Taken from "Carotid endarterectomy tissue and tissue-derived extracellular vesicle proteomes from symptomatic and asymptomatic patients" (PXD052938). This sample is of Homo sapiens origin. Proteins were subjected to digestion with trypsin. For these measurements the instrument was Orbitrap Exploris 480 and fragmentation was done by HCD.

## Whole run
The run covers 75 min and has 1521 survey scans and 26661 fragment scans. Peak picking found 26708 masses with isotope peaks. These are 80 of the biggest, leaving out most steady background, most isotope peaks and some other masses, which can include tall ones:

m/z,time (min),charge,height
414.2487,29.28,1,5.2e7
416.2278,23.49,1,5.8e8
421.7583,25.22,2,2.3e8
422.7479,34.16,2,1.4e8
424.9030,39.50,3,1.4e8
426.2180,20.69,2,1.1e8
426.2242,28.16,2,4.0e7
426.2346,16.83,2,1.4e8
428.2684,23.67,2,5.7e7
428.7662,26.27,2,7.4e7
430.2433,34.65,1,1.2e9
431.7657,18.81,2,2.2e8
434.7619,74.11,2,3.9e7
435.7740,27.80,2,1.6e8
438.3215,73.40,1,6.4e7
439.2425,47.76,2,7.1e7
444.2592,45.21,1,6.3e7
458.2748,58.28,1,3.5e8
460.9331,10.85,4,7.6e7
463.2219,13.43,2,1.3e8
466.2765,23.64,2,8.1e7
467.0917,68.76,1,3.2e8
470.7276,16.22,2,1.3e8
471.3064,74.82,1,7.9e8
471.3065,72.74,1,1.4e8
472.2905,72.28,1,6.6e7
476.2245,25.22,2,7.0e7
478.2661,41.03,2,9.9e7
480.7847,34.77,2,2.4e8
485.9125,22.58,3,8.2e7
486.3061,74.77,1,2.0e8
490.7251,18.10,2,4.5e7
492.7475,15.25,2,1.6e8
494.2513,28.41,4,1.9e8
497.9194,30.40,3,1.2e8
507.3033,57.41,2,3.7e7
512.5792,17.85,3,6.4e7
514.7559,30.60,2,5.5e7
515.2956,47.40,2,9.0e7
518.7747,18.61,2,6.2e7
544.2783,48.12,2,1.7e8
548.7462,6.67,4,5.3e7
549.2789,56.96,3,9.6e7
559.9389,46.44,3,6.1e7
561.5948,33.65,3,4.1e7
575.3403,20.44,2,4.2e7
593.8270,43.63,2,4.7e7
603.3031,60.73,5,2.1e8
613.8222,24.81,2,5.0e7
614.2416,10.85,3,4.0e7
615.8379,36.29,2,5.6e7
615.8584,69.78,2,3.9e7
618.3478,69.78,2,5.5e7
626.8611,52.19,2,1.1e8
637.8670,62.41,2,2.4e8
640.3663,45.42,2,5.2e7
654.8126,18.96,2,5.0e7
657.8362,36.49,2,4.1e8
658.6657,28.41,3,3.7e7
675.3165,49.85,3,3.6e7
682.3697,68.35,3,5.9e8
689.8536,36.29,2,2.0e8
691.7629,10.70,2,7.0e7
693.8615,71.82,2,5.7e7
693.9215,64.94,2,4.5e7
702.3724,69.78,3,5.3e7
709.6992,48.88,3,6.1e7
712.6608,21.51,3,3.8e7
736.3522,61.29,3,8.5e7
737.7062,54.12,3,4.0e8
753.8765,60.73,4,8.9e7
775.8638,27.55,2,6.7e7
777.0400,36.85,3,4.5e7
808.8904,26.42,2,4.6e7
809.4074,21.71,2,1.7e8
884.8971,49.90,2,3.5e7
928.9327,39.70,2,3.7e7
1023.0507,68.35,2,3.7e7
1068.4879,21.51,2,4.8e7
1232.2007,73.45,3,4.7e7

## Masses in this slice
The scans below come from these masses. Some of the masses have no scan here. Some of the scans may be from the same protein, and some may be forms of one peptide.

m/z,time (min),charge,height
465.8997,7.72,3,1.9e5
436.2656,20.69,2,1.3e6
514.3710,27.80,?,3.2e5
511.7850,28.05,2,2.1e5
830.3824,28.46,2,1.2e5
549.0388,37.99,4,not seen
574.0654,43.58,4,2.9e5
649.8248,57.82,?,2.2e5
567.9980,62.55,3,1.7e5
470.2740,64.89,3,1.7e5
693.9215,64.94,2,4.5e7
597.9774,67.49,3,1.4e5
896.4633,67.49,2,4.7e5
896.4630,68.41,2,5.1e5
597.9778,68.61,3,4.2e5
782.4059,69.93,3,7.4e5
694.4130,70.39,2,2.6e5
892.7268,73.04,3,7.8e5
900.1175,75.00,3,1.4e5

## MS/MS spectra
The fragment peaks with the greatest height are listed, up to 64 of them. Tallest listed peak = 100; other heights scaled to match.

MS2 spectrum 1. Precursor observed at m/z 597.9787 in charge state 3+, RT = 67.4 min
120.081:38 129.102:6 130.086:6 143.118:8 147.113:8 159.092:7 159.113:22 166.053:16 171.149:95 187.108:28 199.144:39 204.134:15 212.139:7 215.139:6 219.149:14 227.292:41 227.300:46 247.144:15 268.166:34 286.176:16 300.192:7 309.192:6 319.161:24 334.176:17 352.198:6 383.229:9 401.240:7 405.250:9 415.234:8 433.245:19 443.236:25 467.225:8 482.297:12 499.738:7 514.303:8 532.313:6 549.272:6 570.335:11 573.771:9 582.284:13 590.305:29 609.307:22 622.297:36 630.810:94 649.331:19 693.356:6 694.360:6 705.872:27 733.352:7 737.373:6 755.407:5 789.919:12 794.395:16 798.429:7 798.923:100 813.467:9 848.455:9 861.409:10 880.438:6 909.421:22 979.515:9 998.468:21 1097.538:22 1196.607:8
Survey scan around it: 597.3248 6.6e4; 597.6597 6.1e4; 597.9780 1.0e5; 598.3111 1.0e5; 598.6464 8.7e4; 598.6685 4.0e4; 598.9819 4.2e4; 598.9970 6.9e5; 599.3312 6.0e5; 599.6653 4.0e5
Fragment ions: 443.236 -> y4+; 590.305 -> y5+ +F; 737.373 -> y6+ +F; 794.395 -> y7+ +G; 909.421 -> y8+ +D; 582.284 -> y10++ +PR[Deamidated]; 630.810 -> y11++ +P; 187.108 -> b2+ +VS; 286.176 -> b3+ +V; 433.245 -> b4+ +F; 532.313 -> b5+ +V; 573.771 -> y10-NH3++; 622.297 -> y11-NH3++; 268.166 -> b3-H2O+; 415.234 -> b4-H2O+; 514.303 -> b5-H2O+; 159.113 -> a2+; 405.250 -> a4+; 334.176 -> int SVF; 352.198 -> int PPR[Deamidated]; 467.225 -> int PPR[Deamidated]D; 120.081 -> imm(F)
Proposed peptides:
1) VSVFVPPR[Deamidated]DGFFGNPR (0.90)
Protein: Immunoglobulin heavy constant mu (IGHM, P01871) (or a close relative)

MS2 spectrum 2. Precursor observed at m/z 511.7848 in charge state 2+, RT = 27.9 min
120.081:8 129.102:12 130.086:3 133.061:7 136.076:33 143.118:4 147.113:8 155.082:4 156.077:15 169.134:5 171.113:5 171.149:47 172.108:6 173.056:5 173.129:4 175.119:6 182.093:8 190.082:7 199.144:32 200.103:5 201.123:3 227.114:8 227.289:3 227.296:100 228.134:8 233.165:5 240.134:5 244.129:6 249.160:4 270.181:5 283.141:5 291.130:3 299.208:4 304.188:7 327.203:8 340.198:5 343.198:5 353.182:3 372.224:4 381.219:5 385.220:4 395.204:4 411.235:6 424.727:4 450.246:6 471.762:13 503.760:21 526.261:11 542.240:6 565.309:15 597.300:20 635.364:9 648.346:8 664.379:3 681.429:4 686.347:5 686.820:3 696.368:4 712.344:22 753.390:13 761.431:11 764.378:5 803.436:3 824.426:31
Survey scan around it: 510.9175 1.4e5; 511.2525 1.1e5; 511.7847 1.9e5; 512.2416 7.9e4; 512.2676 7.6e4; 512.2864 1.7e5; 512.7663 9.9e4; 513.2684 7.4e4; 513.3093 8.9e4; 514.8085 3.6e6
Fragment ions: 175.119 -> y1+ +R; 565.309 -> y4+ +YNL; 664.379 -> y5+ +V; 424.727 -> b7++; 385.220 -> y3-NH3+; 240.134 -> b2-H2O+; 136.076 -> imm(Y)
Proposed peptides:
1) KETVYNLR (0.50)
Protein: Golgi integral membrane protein 4 (GOLIM4, O00461), if the peptide is right

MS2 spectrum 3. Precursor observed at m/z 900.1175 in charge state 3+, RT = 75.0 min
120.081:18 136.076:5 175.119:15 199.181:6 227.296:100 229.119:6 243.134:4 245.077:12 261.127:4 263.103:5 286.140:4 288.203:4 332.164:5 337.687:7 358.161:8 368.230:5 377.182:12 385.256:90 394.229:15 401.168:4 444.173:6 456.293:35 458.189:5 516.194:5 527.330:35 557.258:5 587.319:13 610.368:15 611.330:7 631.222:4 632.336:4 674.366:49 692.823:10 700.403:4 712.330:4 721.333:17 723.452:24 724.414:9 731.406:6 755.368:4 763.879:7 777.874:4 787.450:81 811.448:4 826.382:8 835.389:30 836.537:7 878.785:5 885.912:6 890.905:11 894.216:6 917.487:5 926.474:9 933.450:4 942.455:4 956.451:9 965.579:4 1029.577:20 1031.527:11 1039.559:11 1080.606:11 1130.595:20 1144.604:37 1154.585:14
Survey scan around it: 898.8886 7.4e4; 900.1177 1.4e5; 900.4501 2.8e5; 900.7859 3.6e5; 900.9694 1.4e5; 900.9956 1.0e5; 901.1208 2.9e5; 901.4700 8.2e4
Fragment ions: 175.119 -> y1+ +R; 288.203 -> y2+ +L; 385.256 -> y3+ +P; 456.293 -> y4+ +A; 527.330 -> y5+ +A; 674.366 -> y6+ +M[Oxidation]; 337.687 -> y6++; 787.450 -> y7+ +I; 394.229 -> y7++; 1029.577 -> y9+ +EI; 1144.604 -> y10+ +D; 611.330 -> b6+; 724.414 -> b7+ +L; 811.448 -> b8+ +S; 926.474 -> b9+ +D; 1039.559 -> b10+ +L; 1154.585 -> b11+ +D; 692.823 -> b13++ +DD; 721.333 -> b14++ +G; 777.874 -> b15++ +L; 835.389 -> b16++ +D; 956.451 -> b18++ +EI; 368.230 -> y3-NH3+; 610.368 -> y6-CH4SO+; 723.452 -> y7-CH4SO+; 836.537 -> y8-CH4SO+; 965.579 -> y9-CH4SO+; 1080.606 -> y10-CH4SO+; 763.879 -> y14-H2O++; 712.330 -> b14-H2O++; 826.382 -> b16-H2O++; 890.905 -> b17-H2O++; 878.785 -> precursor-CH4SO+++; 229.119 -> int DL; 243.134 -> int EI; 245.077 -> int DE; 261.127 -> int IM[Oxidation]; 286.140 -> int DGL; 332.164 -> int IM[Oxidation]A; 358.161 -> int LDE; 401.168 -> int DDGL; 120.081 -> imm(F)
Proposed peptides:
1) FGGVLHLSDLDDDGLDEIIM[Oxidation]AAPLR (0.99)
Protein: Phosphatidylinositol-glycan-specific phospholipase D (GPLD1, P80108)

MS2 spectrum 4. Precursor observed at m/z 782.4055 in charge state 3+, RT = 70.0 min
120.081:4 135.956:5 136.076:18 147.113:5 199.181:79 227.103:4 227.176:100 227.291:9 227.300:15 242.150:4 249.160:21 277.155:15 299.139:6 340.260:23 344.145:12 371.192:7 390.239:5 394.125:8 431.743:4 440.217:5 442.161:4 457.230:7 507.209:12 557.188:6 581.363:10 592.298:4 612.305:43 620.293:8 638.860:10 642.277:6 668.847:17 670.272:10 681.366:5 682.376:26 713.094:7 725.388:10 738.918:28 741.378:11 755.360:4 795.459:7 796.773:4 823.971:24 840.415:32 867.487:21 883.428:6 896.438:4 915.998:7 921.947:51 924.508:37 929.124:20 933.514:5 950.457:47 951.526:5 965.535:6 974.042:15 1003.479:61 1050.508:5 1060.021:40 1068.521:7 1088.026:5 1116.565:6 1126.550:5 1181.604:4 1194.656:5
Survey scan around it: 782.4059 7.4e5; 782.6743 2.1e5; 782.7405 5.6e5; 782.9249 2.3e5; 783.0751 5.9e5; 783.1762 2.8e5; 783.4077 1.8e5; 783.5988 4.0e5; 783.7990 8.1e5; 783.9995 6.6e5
Fragment ions: 147.113 -> y1+ +K; 681.366 -> y6+; 883.428 -> y8+ +SD; 1126.550 -> y11+ +SGV; 612.305 -> y12++ +P; 668.847 -> y13++ +L; 725.388 -> y14++ +L; 840.415 -> y16++ +DD; 921.947 -> y17++ +Y; 1003.479 -> y18++ +Y; 1060.021 -> y19++ +I; 1116.565 -> y20++ +L; 227.176 -> b2+ +LL; 340.260 -> b3+ +I; 896.438 -> b7+; 199.181 -> a2+; 249.160 -> int IY-CO; 277.155 -> int IY; 344.145 -> int DDL; 390.239 -> int LIY; 394.125 -> int YDD; 440.217 -> int IYY; 442.161 -> int YYD; 457.230 -> int DDLL; 507.209 -> int YDDL; 557.188 -> int YYDD; 120.081 -> imm(F); 136.076 -> imm(Y)
Proposed peptides:
1) LLIYYDDLLPSGVSDRFSGSK (0.99)
Protein: Immunoglobulin lambda variable 1-36 (IGLV1-36, A0A0B4J1U3)
Apparently also in the isolation window: AGLELGAEPETIVNSGLISPEGLAIDHIRR (4+, m/z 782.67): 242.150 -> b3+; 371.192 -> b4+; 581.363 -> y4+; 741.378 -> b8+; 1068.521 -> b11+; 1181.604 -> b12+

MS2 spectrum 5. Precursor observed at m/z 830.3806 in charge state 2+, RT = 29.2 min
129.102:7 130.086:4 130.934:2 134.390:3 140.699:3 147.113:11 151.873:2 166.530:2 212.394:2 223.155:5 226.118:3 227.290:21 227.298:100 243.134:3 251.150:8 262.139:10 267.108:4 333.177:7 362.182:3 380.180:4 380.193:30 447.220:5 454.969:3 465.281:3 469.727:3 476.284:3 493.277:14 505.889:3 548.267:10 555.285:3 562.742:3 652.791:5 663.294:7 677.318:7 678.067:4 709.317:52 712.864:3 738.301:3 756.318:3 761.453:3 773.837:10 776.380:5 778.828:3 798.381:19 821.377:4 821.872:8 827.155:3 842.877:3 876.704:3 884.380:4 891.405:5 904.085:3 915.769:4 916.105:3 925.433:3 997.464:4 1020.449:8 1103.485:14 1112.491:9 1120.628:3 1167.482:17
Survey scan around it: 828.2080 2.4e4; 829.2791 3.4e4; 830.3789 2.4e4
Fragment ions: 147.113 -> y1+ +K; 262.139 -> y2+ +D; 333.177 -> y3+ +A; 447.220 -> y4+ +N; 548.267 -> y5+ +T; 663.294 -> y6+ +D; 776.380 -> y7+ +L; 891.405 -> y8+ +D; 1020.449 -> y9+ +E; 1167.482 -> y10+ +M[Oxidation]; 709.317 -> y12++ +HI; 773.837 -> y13++ +E; 243.134 -> b2+ +IE; 380.193 -> b3+ +H; 493.277 -> b4+ +I; 884.380 -> b7+ +M[Oxidation]ED; 997.464 -> b8+ +L; 1112.491 -> b9+ +D; 129.102 -> y1-H2O+; 130.086 -> y1-NH3+; 380.180 -> y7-NH3++; 1103.485 -> y10-CH4SO+; 677.318 -> y12-CH4SO++; 362.182 -> b3-H2O+; 465.281 -> a4+; 798.381 -> precursor-CH4SO++; 821.377 -> precursor-H2O++; 821.872 -> precursor-NH3++; 223.155 -> int HI-CO; 251.150 -> int HI; 267.108 -> int EH
Proposed peptides:
1) IEHIM[Oxidation]EDLDTNADK (0.99)
Protein: Protein S100-A9 (S100A9, P06702)

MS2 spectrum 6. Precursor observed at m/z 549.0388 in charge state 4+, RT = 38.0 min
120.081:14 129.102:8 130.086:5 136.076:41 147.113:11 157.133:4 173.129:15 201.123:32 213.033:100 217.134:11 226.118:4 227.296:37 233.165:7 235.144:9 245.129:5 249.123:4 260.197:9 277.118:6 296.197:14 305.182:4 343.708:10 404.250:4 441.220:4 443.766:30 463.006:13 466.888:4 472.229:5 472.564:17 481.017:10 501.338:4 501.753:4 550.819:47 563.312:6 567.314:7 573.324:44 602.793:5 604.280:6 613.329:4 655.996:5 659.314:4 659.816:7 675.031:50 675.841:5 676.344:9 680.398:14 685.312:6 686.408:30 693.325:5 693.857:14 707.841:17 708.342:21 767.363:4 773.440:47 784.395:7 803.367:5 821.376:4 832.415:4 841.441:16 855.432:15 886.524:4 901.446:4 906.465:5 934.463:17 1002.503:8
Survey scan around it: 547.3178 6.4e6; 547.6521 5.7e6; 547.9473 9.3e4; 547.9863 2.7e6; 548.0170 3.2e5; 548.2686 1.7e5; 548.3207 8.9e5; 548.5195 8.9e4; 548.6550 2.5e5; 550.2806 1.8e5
Fragment ions: 147.113 -> y1+ +K; 659.314 -> y11++; 707.841 -> y12++ +P; 472.229 -> y12+++; 567.314 -> b5+; 680.398 -> b6+ +I; 129.102 -> y1-H2O+; 130.086 -> y1-NH3+; 277.118 -> y2-NH3+; 675.841 -> y12-CH4SO++; 708.342 -> y12++ isotope
Proposed peptides:
1) VPQLEIVPNSAEERLHSM[Oxidation]K (0.90)
Protein: Alpha-S1-casein (CSN1S1, P02662, Bos taurus), a common contaminant

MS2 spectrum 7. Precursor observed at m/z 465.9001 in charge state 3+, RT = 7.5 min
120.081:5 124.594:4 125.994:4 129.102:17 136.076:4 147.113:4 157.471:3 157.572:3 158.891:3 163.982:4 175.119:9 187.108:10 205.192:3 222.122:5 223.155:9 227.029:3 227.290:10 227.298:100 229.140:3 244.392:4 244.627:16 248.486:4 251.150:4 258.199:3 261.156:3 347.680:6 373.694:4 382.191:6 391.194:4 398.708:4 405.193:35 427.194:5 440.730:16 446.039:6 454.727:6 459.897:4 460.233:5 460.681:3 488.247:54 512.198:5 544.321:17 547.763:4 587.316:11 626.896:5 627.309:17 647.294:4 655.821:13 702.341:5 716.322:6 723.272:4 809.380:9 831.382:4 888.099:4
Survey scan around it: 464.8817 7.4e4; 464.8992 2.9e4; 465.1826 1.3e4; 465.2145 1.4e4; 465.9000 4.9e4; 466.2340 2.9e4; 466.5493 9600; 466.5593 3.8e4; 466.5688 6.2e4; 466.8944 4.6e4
Fragment ions: 175.119 -> y1+ +R; 391.194 -> y3+ +SE; 488.247 -> y4+ +P; 244.627 -> y4++; 587.316 -> y5+ +V; 702.341 -> y6+ +D; 831.382 -> y7+ +E; 251.150 -> b2+ +HI; 347.680 -> b5++ +QK[Carboxymethyl]E; 809.380 -> b6+ +D; 405.193 -> b6++; 454.727 -> b7++ +V; 223.155 -> a2+; 459.897 -> precursor-H2O+++; 460.233 -> precursor-H2O+++ isotope
Proposed peptides:
1) HIQK[Carboxymethyl]EDVPSER (0.75)
Protein: Alpha-S1-casein (CSN1S1, P02662, Bos taurus), a common contaminant, if the peptide is right

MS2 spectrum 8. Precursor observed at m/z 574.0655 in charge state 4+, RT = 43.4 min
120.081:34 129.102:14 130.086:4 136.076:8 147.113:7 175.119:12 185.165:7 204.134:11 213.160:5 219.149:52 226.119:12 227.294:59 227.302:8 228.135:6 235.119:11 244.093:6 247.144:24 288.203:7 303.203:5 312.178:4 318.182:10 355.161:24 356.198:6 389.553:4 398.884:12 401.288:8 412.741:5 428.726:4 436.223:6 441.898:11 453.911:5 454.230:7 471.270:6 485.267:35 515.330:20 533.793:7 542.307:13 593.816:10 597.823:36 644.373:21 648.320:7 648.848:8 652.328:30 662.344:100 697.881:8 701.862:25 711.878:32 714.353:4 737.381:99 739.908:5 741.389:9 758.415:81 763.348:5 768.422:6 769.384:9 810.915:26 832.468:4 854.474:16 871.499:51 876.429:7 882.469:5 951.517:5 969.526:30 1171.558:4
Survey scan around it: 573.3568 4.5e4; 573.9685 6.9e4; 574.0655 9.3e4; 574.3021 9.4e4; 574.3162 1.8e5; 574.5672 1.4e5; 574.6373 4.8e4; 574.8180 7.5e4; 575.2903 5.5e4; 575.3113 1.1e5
Fragment ions: 175.119 -> y1+ +R; 288.203 -> y2+ +L; 401.288 -> y3+ +L; 515.330 -> y4+ +N; 644.373 -> y5+ +E; 758.415 -> y6+ +N; 871.499 -> y7+ +L; 235.119 -> b2+ +HP; 428.726 -> b7++; 969.526 -> b8+ +L; 485.267 -> b8++; 533.793 -> b9++ +P; 356.198 -> b9+++; 597.823 -> b10++ +Q; 398.884 -> b10+++; 662.344 -> b11++ +E; 441.898 -> b11+++; 711.878 -> b12++ +V; 768.422 -> b13++ +L; 741.389 -> y6-NH3+; 854.474 -> y7-NH3+; 951.517 -> b8-H2O+; 185.165 -> int VL-CO; 213.160 -> int VL; 226.119 -> int PQ; 228.135 -> int LN; 244.093 -> int NE; 355.161 -> int PQE; 454.230 -> int PQEV
Proposed peptides:
1) HPIK[Carboxymethyl]HQGLPQEVLNENLLR (0.70)
Protein: Alpha-S1-casein (CSN1S1, P02662, Bos taurus), a common contaminant, if the peptide is right

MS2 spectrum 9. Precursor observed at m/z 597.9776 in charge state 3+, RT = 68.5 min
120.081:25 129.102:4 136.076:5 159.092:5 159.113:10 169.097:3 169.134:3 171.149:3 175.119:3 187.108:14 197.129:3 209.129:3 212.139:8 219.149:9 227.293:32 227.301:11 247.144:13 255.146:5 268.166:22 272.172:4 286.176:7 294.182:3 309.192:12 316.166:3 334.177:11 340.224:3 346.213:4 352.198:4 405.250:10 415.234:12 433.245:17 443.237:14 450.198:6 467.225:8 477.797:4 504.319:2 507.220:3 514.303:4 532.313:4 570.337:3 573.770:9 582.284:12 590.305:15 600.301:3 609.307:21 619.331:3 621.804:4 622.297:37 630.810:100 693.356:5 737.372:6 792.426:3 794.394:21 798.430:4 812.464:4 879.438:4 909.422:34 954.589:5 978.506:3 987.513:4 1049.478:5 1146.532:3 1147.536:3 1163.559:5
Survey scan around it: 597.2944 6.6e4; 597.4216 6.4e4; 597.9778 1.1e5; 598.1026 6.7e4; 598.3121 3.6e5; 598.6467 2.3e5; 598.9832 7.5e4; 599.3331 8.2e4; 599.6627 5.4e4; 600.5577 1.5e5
Same precursor as scan 1. Recurring here: scan 1's b5+, y4+, y5+, y6+, y7+, y8+, y10++ and y11++.
Fragment ions: 175.119 -> y1+ +R; 272.172 -> y2+ +P; 443.237 -> y4+ +GN; 590.305 -> y5+ +F; 737.372 -> y6+ +F; 794.394 -> y7+ +G; 909.422 -> y8+ +D; 1163.559 -> y10+ +PR[Deamidated]; 582.284 -> y10++; 630.810 -> y11++ +P; 187.108 -> b2+ +VS; 286.176 -> b3+ +V; 433.245 -> b4+ +F; 532.313 -> b5+ +V; 255.146 -> y2-NH3+; 1049.478 -> y9-NH3+; 1146.532 -> y10-NH3+; 573.770 -> y10-NH3++; 621.804 -> y11-H2O++; 622.297 -> y11-NH3++; 169.097 -> b2-H2O+; 268.166 -> b3-H2O+; 415.234 -> b4-H2O+; 514.303 -> b5-H2O+; 159.113 -> a2+; 405.250 -> a4+; 504.319 -> a5+; 169.134 -> int VP-CO; 197.129 -> int VP; 219.149 -> int VF-CO; 247.144 -> int VF; 294.182 -> int VPP; 316.166 -> int SVF-H2O; 334.177 -> int SVF; 346.213 -> int VFV; 352.198 -> int PPR[Deamidated]; 467.225 -> int PPR[Deamidated]D; 120.081 -> imm(F); 1147.536 -> y10-NH3+ isotope
Proposed peptides:
1) VSVFVPPR[Deamidated]DGFFGNPR (0.90)
Protein: Immunoglobulin heavy constant mu (IGHM, P01871) (or a close relative)

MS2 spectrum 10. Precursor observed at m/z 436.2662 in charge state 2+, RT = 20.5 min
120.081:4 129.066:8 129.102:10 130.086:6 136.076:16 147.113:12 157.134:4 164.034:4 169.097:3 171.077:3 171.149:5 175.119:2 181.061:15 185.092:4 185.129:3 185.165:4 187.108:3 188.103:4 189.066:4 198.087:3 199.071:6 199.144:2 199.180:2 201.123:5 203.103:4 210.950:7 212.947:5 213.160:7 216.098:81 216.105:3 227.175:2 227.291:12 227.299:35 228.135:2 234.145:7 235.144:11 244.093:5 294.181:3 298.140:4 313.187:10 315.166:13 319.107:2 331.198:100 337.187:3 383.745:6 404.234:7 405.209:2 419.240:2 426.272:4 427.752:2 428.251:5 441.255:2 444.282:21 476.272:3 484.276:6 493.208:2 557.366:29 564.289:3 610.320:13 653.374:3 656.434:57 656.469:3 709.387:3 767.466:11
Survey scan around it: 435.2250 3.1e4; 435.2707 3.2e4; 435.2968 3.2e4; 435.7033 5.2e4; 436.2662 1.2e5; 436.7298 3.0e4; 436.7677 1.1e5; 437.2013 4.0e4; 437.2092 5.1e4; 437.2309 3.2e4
Fragment ions: 147.113 -> y1+ +K; 234.145 -> y2+ +S; 331.198 -> y3+ +P; 444.282 -> y4+ +L; 557.366 -> y5+ +L; 656.434 -> y6+ +V; 216.098 -> b2+ +SQ; 315.166 -> b3+ +V; 428.251 -> b4+ +L; 129.102 -> y1-H2O+; 130.086 -> y1-NH3+; 313.187 -> y3-H2O+; 426.272 -> y4-H2O+; 767.466 -> y7-NH3+; 383.745 -> y7-H2O++; 198.087 -> b2-H2O+; 199.071 -> b2-NH3+; 298.140 -> b3-NH3+; 188.103 -> a2+; 427.752 -> precursor-NH3++; 185.092 -> int PS; 185.165 -> int VL-CO; 199.180 -> int LL-CO; 213.160 -> int VL; 227.175 -> int LL; 228.135 -> int QV
Proposed peptides:
1) SQVLLPSK (0.99)
Protein: Immunoglobulin heavy constant mu (IGHM, P01871) (or a close relative)

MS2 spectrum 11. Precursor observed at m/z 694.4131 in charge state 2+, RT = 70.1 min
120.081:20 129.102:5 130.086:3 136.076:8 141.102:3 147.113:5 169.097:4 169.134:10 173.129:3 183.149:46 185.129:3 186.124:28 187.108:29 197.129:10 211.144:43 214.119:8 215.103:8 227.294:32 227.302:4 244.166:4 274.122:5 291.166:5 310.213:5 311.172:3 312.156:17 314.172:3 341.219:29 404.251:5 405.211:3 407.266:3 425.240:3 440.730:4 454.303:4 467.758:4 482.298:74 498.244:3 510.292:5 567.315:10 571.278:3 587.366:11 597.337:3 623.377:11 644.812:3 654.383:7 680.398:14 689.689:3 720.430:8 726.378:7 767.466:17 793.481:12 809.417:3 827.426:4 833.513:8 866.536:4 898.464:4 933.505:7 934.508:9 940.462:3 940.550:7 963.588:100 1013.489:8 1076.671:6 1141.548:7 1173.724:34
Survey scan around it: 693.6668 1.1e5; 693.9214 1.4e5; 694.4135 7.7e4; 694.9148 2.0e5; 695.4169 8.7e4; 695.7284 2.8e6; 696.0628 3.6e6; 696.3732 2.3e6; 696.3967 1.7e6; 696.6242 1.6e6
Fragment ions: 147.113 -> y1+ +K; 244.166 -> y2+ +P; 341.219 -> y3+ +P; 454.303 -> y4+ +L; 654.383 -> y6+ +AE; 767.466 -> y7+ +I; 866.536 -> y8+ +V; 963.588 -> y9+ +P; 482.298 -> y9++; 1076.671 -> y10+ +L; 1173.724 -> y11+ +P; 587.366 -> y11++; 215.103 -> b2+ +N[Deamidated]V; 312.156 -> b3+ +P; 425.240 -> b4+ +L; 129.102 -> y1-H2O+; 130.086 -> y1-NH3+; 187.108 -> a2+; 169.134 -> int VP-CO; 183.149 -> int PL-CO; 185.129 -> int IA; 197.129 -> int VP; 211.144 -> int PL; 310.213 -> int VPL; 314.172 -> int IAE; 407.266 -> int VPLP; 510.292 -> int PVIAE; 623.377 -> int PVIAEL
Proposed peptides:
1) N[Deamidated]VPLPVIAELPPK (0.98)
Protein: Immunoglobulin heavy constant mu (IGHM, P01871) (or a close relative)

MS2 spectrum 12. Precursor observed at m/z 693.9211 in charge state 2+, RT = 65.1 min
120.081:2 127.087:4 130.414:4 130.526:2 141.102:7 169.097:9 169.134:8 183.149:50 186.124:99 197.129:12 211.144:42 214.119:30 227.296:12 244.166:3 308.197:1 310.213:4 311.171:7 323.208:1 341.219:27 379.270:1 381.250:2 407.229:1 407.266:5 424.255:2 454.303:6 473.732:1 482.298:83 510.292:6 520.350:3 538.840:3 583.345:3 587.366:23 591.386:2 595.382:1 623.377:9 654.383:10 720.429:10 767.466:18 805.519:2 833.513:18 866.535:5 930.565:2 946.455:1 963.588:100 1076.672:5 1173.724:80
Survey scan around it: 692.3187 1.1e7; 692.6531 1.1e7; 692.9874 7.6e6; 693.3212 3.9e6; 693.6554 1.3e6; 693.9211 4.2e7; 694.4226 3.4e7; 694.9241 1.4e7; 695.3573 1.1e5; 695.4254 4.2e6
Against scan 11, this peptide measures about 0.98 Da lighter. Shared peaks include that scan's y6+, y7+, y8+, y9+, y9++, y10+, y11+ and y11++. Moved by the same mass: scan 11's b2+ to 214.119, b3+ to 311.171, b4+ to 424.255.
Fragment ions: 244.166 -> y2+ +PK; 341.219 -> y3+ +P; 454.303 -> y4+ +L; 583.345 -> y5+ +E; 654.383 -> y6+ +A; 767.466 -> y7+ +I; 866.535 -> y8+ +V; 963.588 -> y9+ +P; 482.298 -> y9++; 1076.672 -> y10+ +L; 538.840 -> y10++; 1173.724 -> y11+ +P; 587.366 -> y11++; 214.119 -> b2+ +NV; 311.171 -> b3+ +P; 424.255 -> b4+ +L; 323.208 -> y3-H2O+; 407.229 -> b4-NH3+; 186.124 -> a2+; 169.134 -> int VP-CO; 183.149 -> int PL-CO; 197.129 -> int VP; 211.144 -> int PL; 308.197 -> int PLP; 310.213 -> int VPL; 381.250 -> int PVIA; 407.266 -> int VPLP; 510.292 -> int PVIAE; 520.350 -> int PLPVI; 591.386 -> int PLPVIA; 623.377 -> int PVIAEL
Proposed peptides:
1) NVPLPVIAELPPK (0.99)
Protein: Immunoglobulin heavy constant mu (IGHM, P01871) (or a close relative)

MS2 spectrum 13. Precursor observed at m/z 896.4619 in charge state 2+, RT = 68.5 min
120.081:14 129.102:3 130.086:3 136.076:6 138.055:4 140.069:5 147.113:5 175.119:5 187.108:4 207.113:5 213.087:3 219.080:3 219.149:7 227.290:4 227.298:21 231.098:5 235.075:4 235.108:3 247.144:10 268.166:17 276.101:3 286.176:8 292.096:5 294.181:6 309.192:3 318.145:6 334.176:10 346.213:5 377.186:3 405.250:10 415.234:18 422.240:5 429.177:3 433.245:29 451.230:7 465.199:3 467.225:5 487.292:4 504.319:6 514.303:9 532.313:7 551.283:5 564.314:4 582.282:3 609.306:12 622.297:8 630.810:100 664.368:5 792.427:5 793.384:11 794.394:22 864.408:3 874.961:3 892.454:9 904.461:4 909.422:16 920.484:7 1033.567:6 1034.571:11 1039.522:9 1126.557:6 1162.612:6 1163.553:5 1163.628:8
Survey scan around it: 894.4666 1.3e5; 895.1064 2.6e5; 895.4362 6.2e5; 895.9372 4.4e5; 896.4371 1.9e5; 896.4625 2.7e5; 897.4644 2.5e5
Same neutral mass as scan 9, in a different charge state and at about the same time. The peaks in common include that scan's b4+, b5+, y1+, y7+, y8+, y10+, y10++ and y11++.
Fragment ions: 175.119 -> y1+ +R; 794.394 -> y7+; 909.422 -> y8+ +D; 1163.553 -> y10+ +PR[Deamidated]; 582.282 -> y10++; 630.810 -> y11++ +P; 187.108 -> b2+ +VS; 286.176 -> b3+ +V; 433.245 -> b4+ +F; 532.313 -> b5+ +V; 622.297 -> y11-NH3++; 268.166 -> b3-H2O+; 415.234 -> b4-H2O+; 514.303 -> b5-H2O+; 405.250 -> a4+; 504.319 -> a5+; 219.149 -> int VF-CO; 247.144 -> int VF; 294.181 -> int VPP; 334.176 -> int SVF; 346.213 -> int VFV; 467.225 -> int PPR[Deamidated]D; 120.081 -> imm(F)
Proposed peptides:
1) VSVFVPPR[Deamidated]DGFFGNPR (0.90)
Protein: Immunoglobulin heavy constant mu (IGHM, P01871) (or a close relative)

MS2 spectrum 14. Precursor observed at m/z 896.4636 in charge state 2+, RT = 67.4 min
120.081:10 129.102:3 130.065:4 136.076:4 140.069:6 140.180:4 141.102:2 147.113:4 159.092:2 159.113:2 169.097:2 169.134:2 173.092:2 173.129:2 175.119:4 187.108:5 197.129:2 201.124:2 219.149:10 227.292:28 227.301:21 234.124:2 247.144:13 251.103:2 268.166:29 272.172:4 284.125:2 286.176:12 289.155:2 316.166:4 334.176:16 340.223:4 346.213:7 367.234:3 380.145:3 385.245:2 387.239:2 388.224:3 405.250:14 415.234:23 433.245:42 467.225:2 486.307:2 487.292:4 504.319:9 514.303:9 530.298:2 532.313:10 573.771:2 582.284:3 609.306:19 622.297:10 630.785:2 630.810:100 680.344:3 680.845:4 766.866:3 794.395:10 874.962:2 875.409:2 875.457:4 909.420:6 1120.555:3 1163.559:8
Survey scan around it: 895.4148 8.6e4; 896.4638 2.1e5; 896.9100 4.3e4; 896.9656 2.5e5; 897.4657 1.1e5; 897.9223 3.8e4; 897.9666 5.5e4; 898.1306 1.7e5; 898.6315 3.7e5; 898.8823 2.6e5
Same neutral mass as scan 1, in a different charge state and at about the same time. Recurring here: that scan's b2+, b3+, b4+, b5+, y7+, y8+, y10++ and y11++.
Fragment ions: 175.119 -> y1+ +R; 272.172 -> y2+ +P; 794.395 -> y7+; 909.420 -> y8+ +D; 1163.559 -> y10+ +PR[Deamidated]; 582.284 -> y10++; 630.810 -> y11++ +P; 680.344 -> y12++ +V; 187.108 -> b2+ +VS; 286.176 -> b3+ +V; 433.245 -> b4+ +F; 532.313 -> b5+ +V; 573.771 -> y10-NH3++; 622.297 -> y11-NH3++; 169.097 -> b2-H2O+; 268.166 -> b3-H2O+; 415.234 -> b4-H2O+; 514.303 -> b5-H2O+; 159.113 -> a2+; 405.250 -> a4+; 504.319 -> a5+; 169.134 -> int VP-CO; 197.129 -> int VP; 219.149 -> int VF-CO; 247.144 -> int VF; 316.166 -> int SVF-H2O; 334.176 -> int SVF; 346.213 -> int VFV; 467.225 -> int PPR[Deamidated]D; 120.081 -> imm(F); 680.845 -> y12++ isotope
Proposed peptides:
1) VSVFVPPR[Deamidated]DGFFGNPR (0.90)
Protein: Immunoglobulin heavy constant mu (IGHM, P01871) (or a close relative)

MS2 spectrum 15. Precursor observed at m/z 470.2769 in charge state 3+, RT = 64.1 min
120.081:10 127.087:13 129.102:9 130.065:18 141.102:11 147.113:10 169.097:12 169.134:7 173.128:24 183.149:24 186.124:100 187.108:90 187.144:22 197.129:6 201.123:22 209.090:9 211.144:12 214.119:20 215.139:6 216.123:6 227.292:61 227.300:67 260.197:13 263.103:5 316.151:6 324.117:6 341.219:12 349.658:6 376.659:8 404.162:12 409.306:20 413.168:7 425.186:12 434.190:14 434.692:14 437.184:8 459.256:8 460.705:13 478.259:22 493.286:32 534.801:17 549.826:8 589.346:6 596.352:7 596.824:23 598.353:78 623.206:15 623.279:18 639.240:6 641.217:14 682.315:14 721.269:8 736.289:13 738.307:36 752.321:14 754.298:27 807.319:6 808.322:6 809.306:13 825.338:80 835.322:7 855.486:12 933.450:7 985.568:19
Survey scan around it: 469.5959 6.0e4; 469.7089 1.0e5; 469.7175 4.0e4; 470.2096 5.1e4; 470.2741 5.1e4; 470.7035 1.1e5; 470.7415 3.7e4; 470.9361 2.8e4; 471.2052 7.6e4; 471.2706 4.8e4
Fragment ions: 147.113 -> y1+ +K; 341.219 -> y3+ +PP; 985.568 -> y9+; 493.286 -> y9++; 549.826 -> y10++ +L; 598.353 -> y11++ +P; 214.119 -> b2+ +NV; 129.102 -> y1-H2O+; 589.346 -> y11-H2O++; 186.124 -> a2+
Proposed peptides:
1) NVPLPVIAELPPK with a sodium ion in place of a proton (+21.982 Da) (unlocalised) (0.30)
Protein: Immunoglobulin heavy constant mu (IGHM, P01871) (or a close relative), if the peptide is right

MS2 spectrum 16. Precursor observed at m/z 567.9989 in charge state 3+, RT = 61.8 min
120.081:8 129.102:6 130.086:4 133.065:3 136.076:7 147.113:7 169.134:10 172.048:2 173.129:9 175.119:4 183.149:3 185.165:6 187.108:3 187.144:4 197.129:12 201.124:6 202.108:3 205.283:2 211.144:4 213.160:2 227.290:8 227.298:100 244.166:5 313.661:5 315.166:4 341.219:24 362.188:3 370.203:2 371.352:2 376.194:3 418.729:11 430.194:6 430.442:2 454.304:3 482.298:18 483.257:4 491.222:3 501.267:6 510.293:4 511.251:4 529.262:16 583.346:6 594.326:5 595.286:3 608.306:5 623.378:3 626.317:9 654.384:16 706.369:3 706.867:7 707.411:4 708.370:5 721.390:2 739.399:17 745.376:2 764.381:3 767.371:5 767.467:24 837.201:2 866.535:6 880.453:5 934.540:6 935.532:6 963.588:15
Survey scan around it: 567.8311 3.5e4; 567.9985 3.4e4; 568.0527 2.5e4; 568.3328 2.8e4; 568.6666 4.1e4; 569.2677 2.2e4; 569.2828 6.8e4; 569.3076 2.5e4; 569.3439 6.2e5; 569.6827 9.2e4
Against scan 12, this peptide measures about 315.15 Da heavier. The peaks in common include that scan's y3+, y4+, y5+, y6+, y7+, y8+, y9+ and y9++. Moved by the same mass: that scan's b2+ to 529.262 (b4+ here), b3+ to 626.317 (b5+ here), b4+ to 739.399 (b6+ here).
Fragment ions: 147.113 -> y1+ +K; 244.166 -> y2+ +P; 341.219 -> y3+ +P; 454.304 -> y4+ +L; 583.346 -> y5+ +E; 654.384 -> y6+ +A; 767.467 -> y7+ +I; 866.535 -> y8+ +V; 963.588 -> y9+ +P; 482.298 -> y9++; 430.194 -> b3+ +EK[Carboxymethyl]N; 529.262 -> b4+ +V; 626.317 -> b5+ +P; 313.661 -> b5++; 739.399 -> b6+ +L; 370.203 -> b6++; 418.729 -> b7++ +P; 129.102 -> y1-H2O+; 130.086 -> y1-NH3+; 511.251 -> b4-H2O+; 608.306 -> b5-H2O+; 721.390 -> b6-H2O+; 501.267 -> a4+; 169.134 -> int VP-CO; 183.149 -> int PL-CO; 185.165 -> int VI-CO; 197.129 -> int VP; 211.144 -> int PL; 213.160 -> int VI; 510.293 -> int PVIAE; 623.378 -> int PVIAEL
Proposed peptides:
1) EK[Carboxymethyl]NVPLPVIAELPPK (0.70)
Protein: Immunoglobulin heavy constant mu (IGHM, P01871), if the peptide is right

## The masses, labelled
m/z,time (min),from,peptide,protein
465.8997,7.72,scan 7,HIQK[Carboxymethyl]EDVPSER (uncertain),"CSN1S1 of Bos taurus, a contaminant, if the peptide is right"
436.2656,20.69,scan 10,SQVLLPSK,IGHM (or a close relative)
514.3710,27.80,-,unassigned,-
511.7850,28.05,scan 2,KETVYNLR (uncertain),"GOLIM4, if the peptide is right"
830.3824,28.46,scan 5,IEHIM[Oxidation]EDLDTNADK,S100A9
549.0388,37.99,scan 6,VPQLEIVPNSAEERLHSM[Oxidation]K,"CSN1S1 of Bos taurus, a contaminant"
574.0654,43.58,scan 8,HPIK[Carboxymethyl]HQGLPQEVLNENLLR (uncertain),"CSN1S1 of Bos taurus, a contaminant, if the peptide is right"
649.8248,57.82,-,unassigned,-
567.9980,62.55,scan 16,EK[Carboxymethyl]NVPLPVIAELPPK (uncertain),"IGHM, if the peptide is right"
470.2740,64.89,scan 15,"NVPLPVIAELPPK and a sodium ion in place of a proton (+21.982 Da), position not fixed by the fragments (only a guess)","IGHM (or a close relative), if the peptide is right"
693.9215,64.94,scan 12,NVPLPVIAELPPK,IGHM (or a close relative)
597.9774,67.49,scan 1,VSVFVPPR[Deamidated]DGFFGNPR,IGHM (or a close relative)
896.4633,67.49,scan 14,VSVFVPPR[Deamidated]DGFFGNPR,IGHM (or a close relative)
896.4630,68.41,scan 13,VSVFVPPR[Deamidated]DGFFGNPR,IGHM (or a close relative)
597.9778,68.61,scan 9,VSVFVPPR[Deamidated]DGFFGNPR,IGHM (or a close relative)
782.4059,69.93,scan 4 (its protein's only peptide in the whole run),LLIYYDDLLPSGVSDRFSGSK,IGLV1-36 (rests on one peptide)
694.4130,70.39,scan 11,N[Deamidated]VPLPVIAELPPK,IGHM (or a close relative)
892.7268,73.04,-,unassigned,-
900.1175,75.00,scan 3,FGGVLHLSDLDDDGLDEIIM[Oxidation]AAPLR,GPLD1

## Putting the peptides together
- Scans 1, 9, 10, 11, 12, 13 and 14: 3 peptides of Immunoglobulin heavy constant mu (IGHM, P01871). These scans cover residues 69-76 and 100-128 of its 474 residues. Each could also come from a close relative. Scans 15 and 16 may belong here too.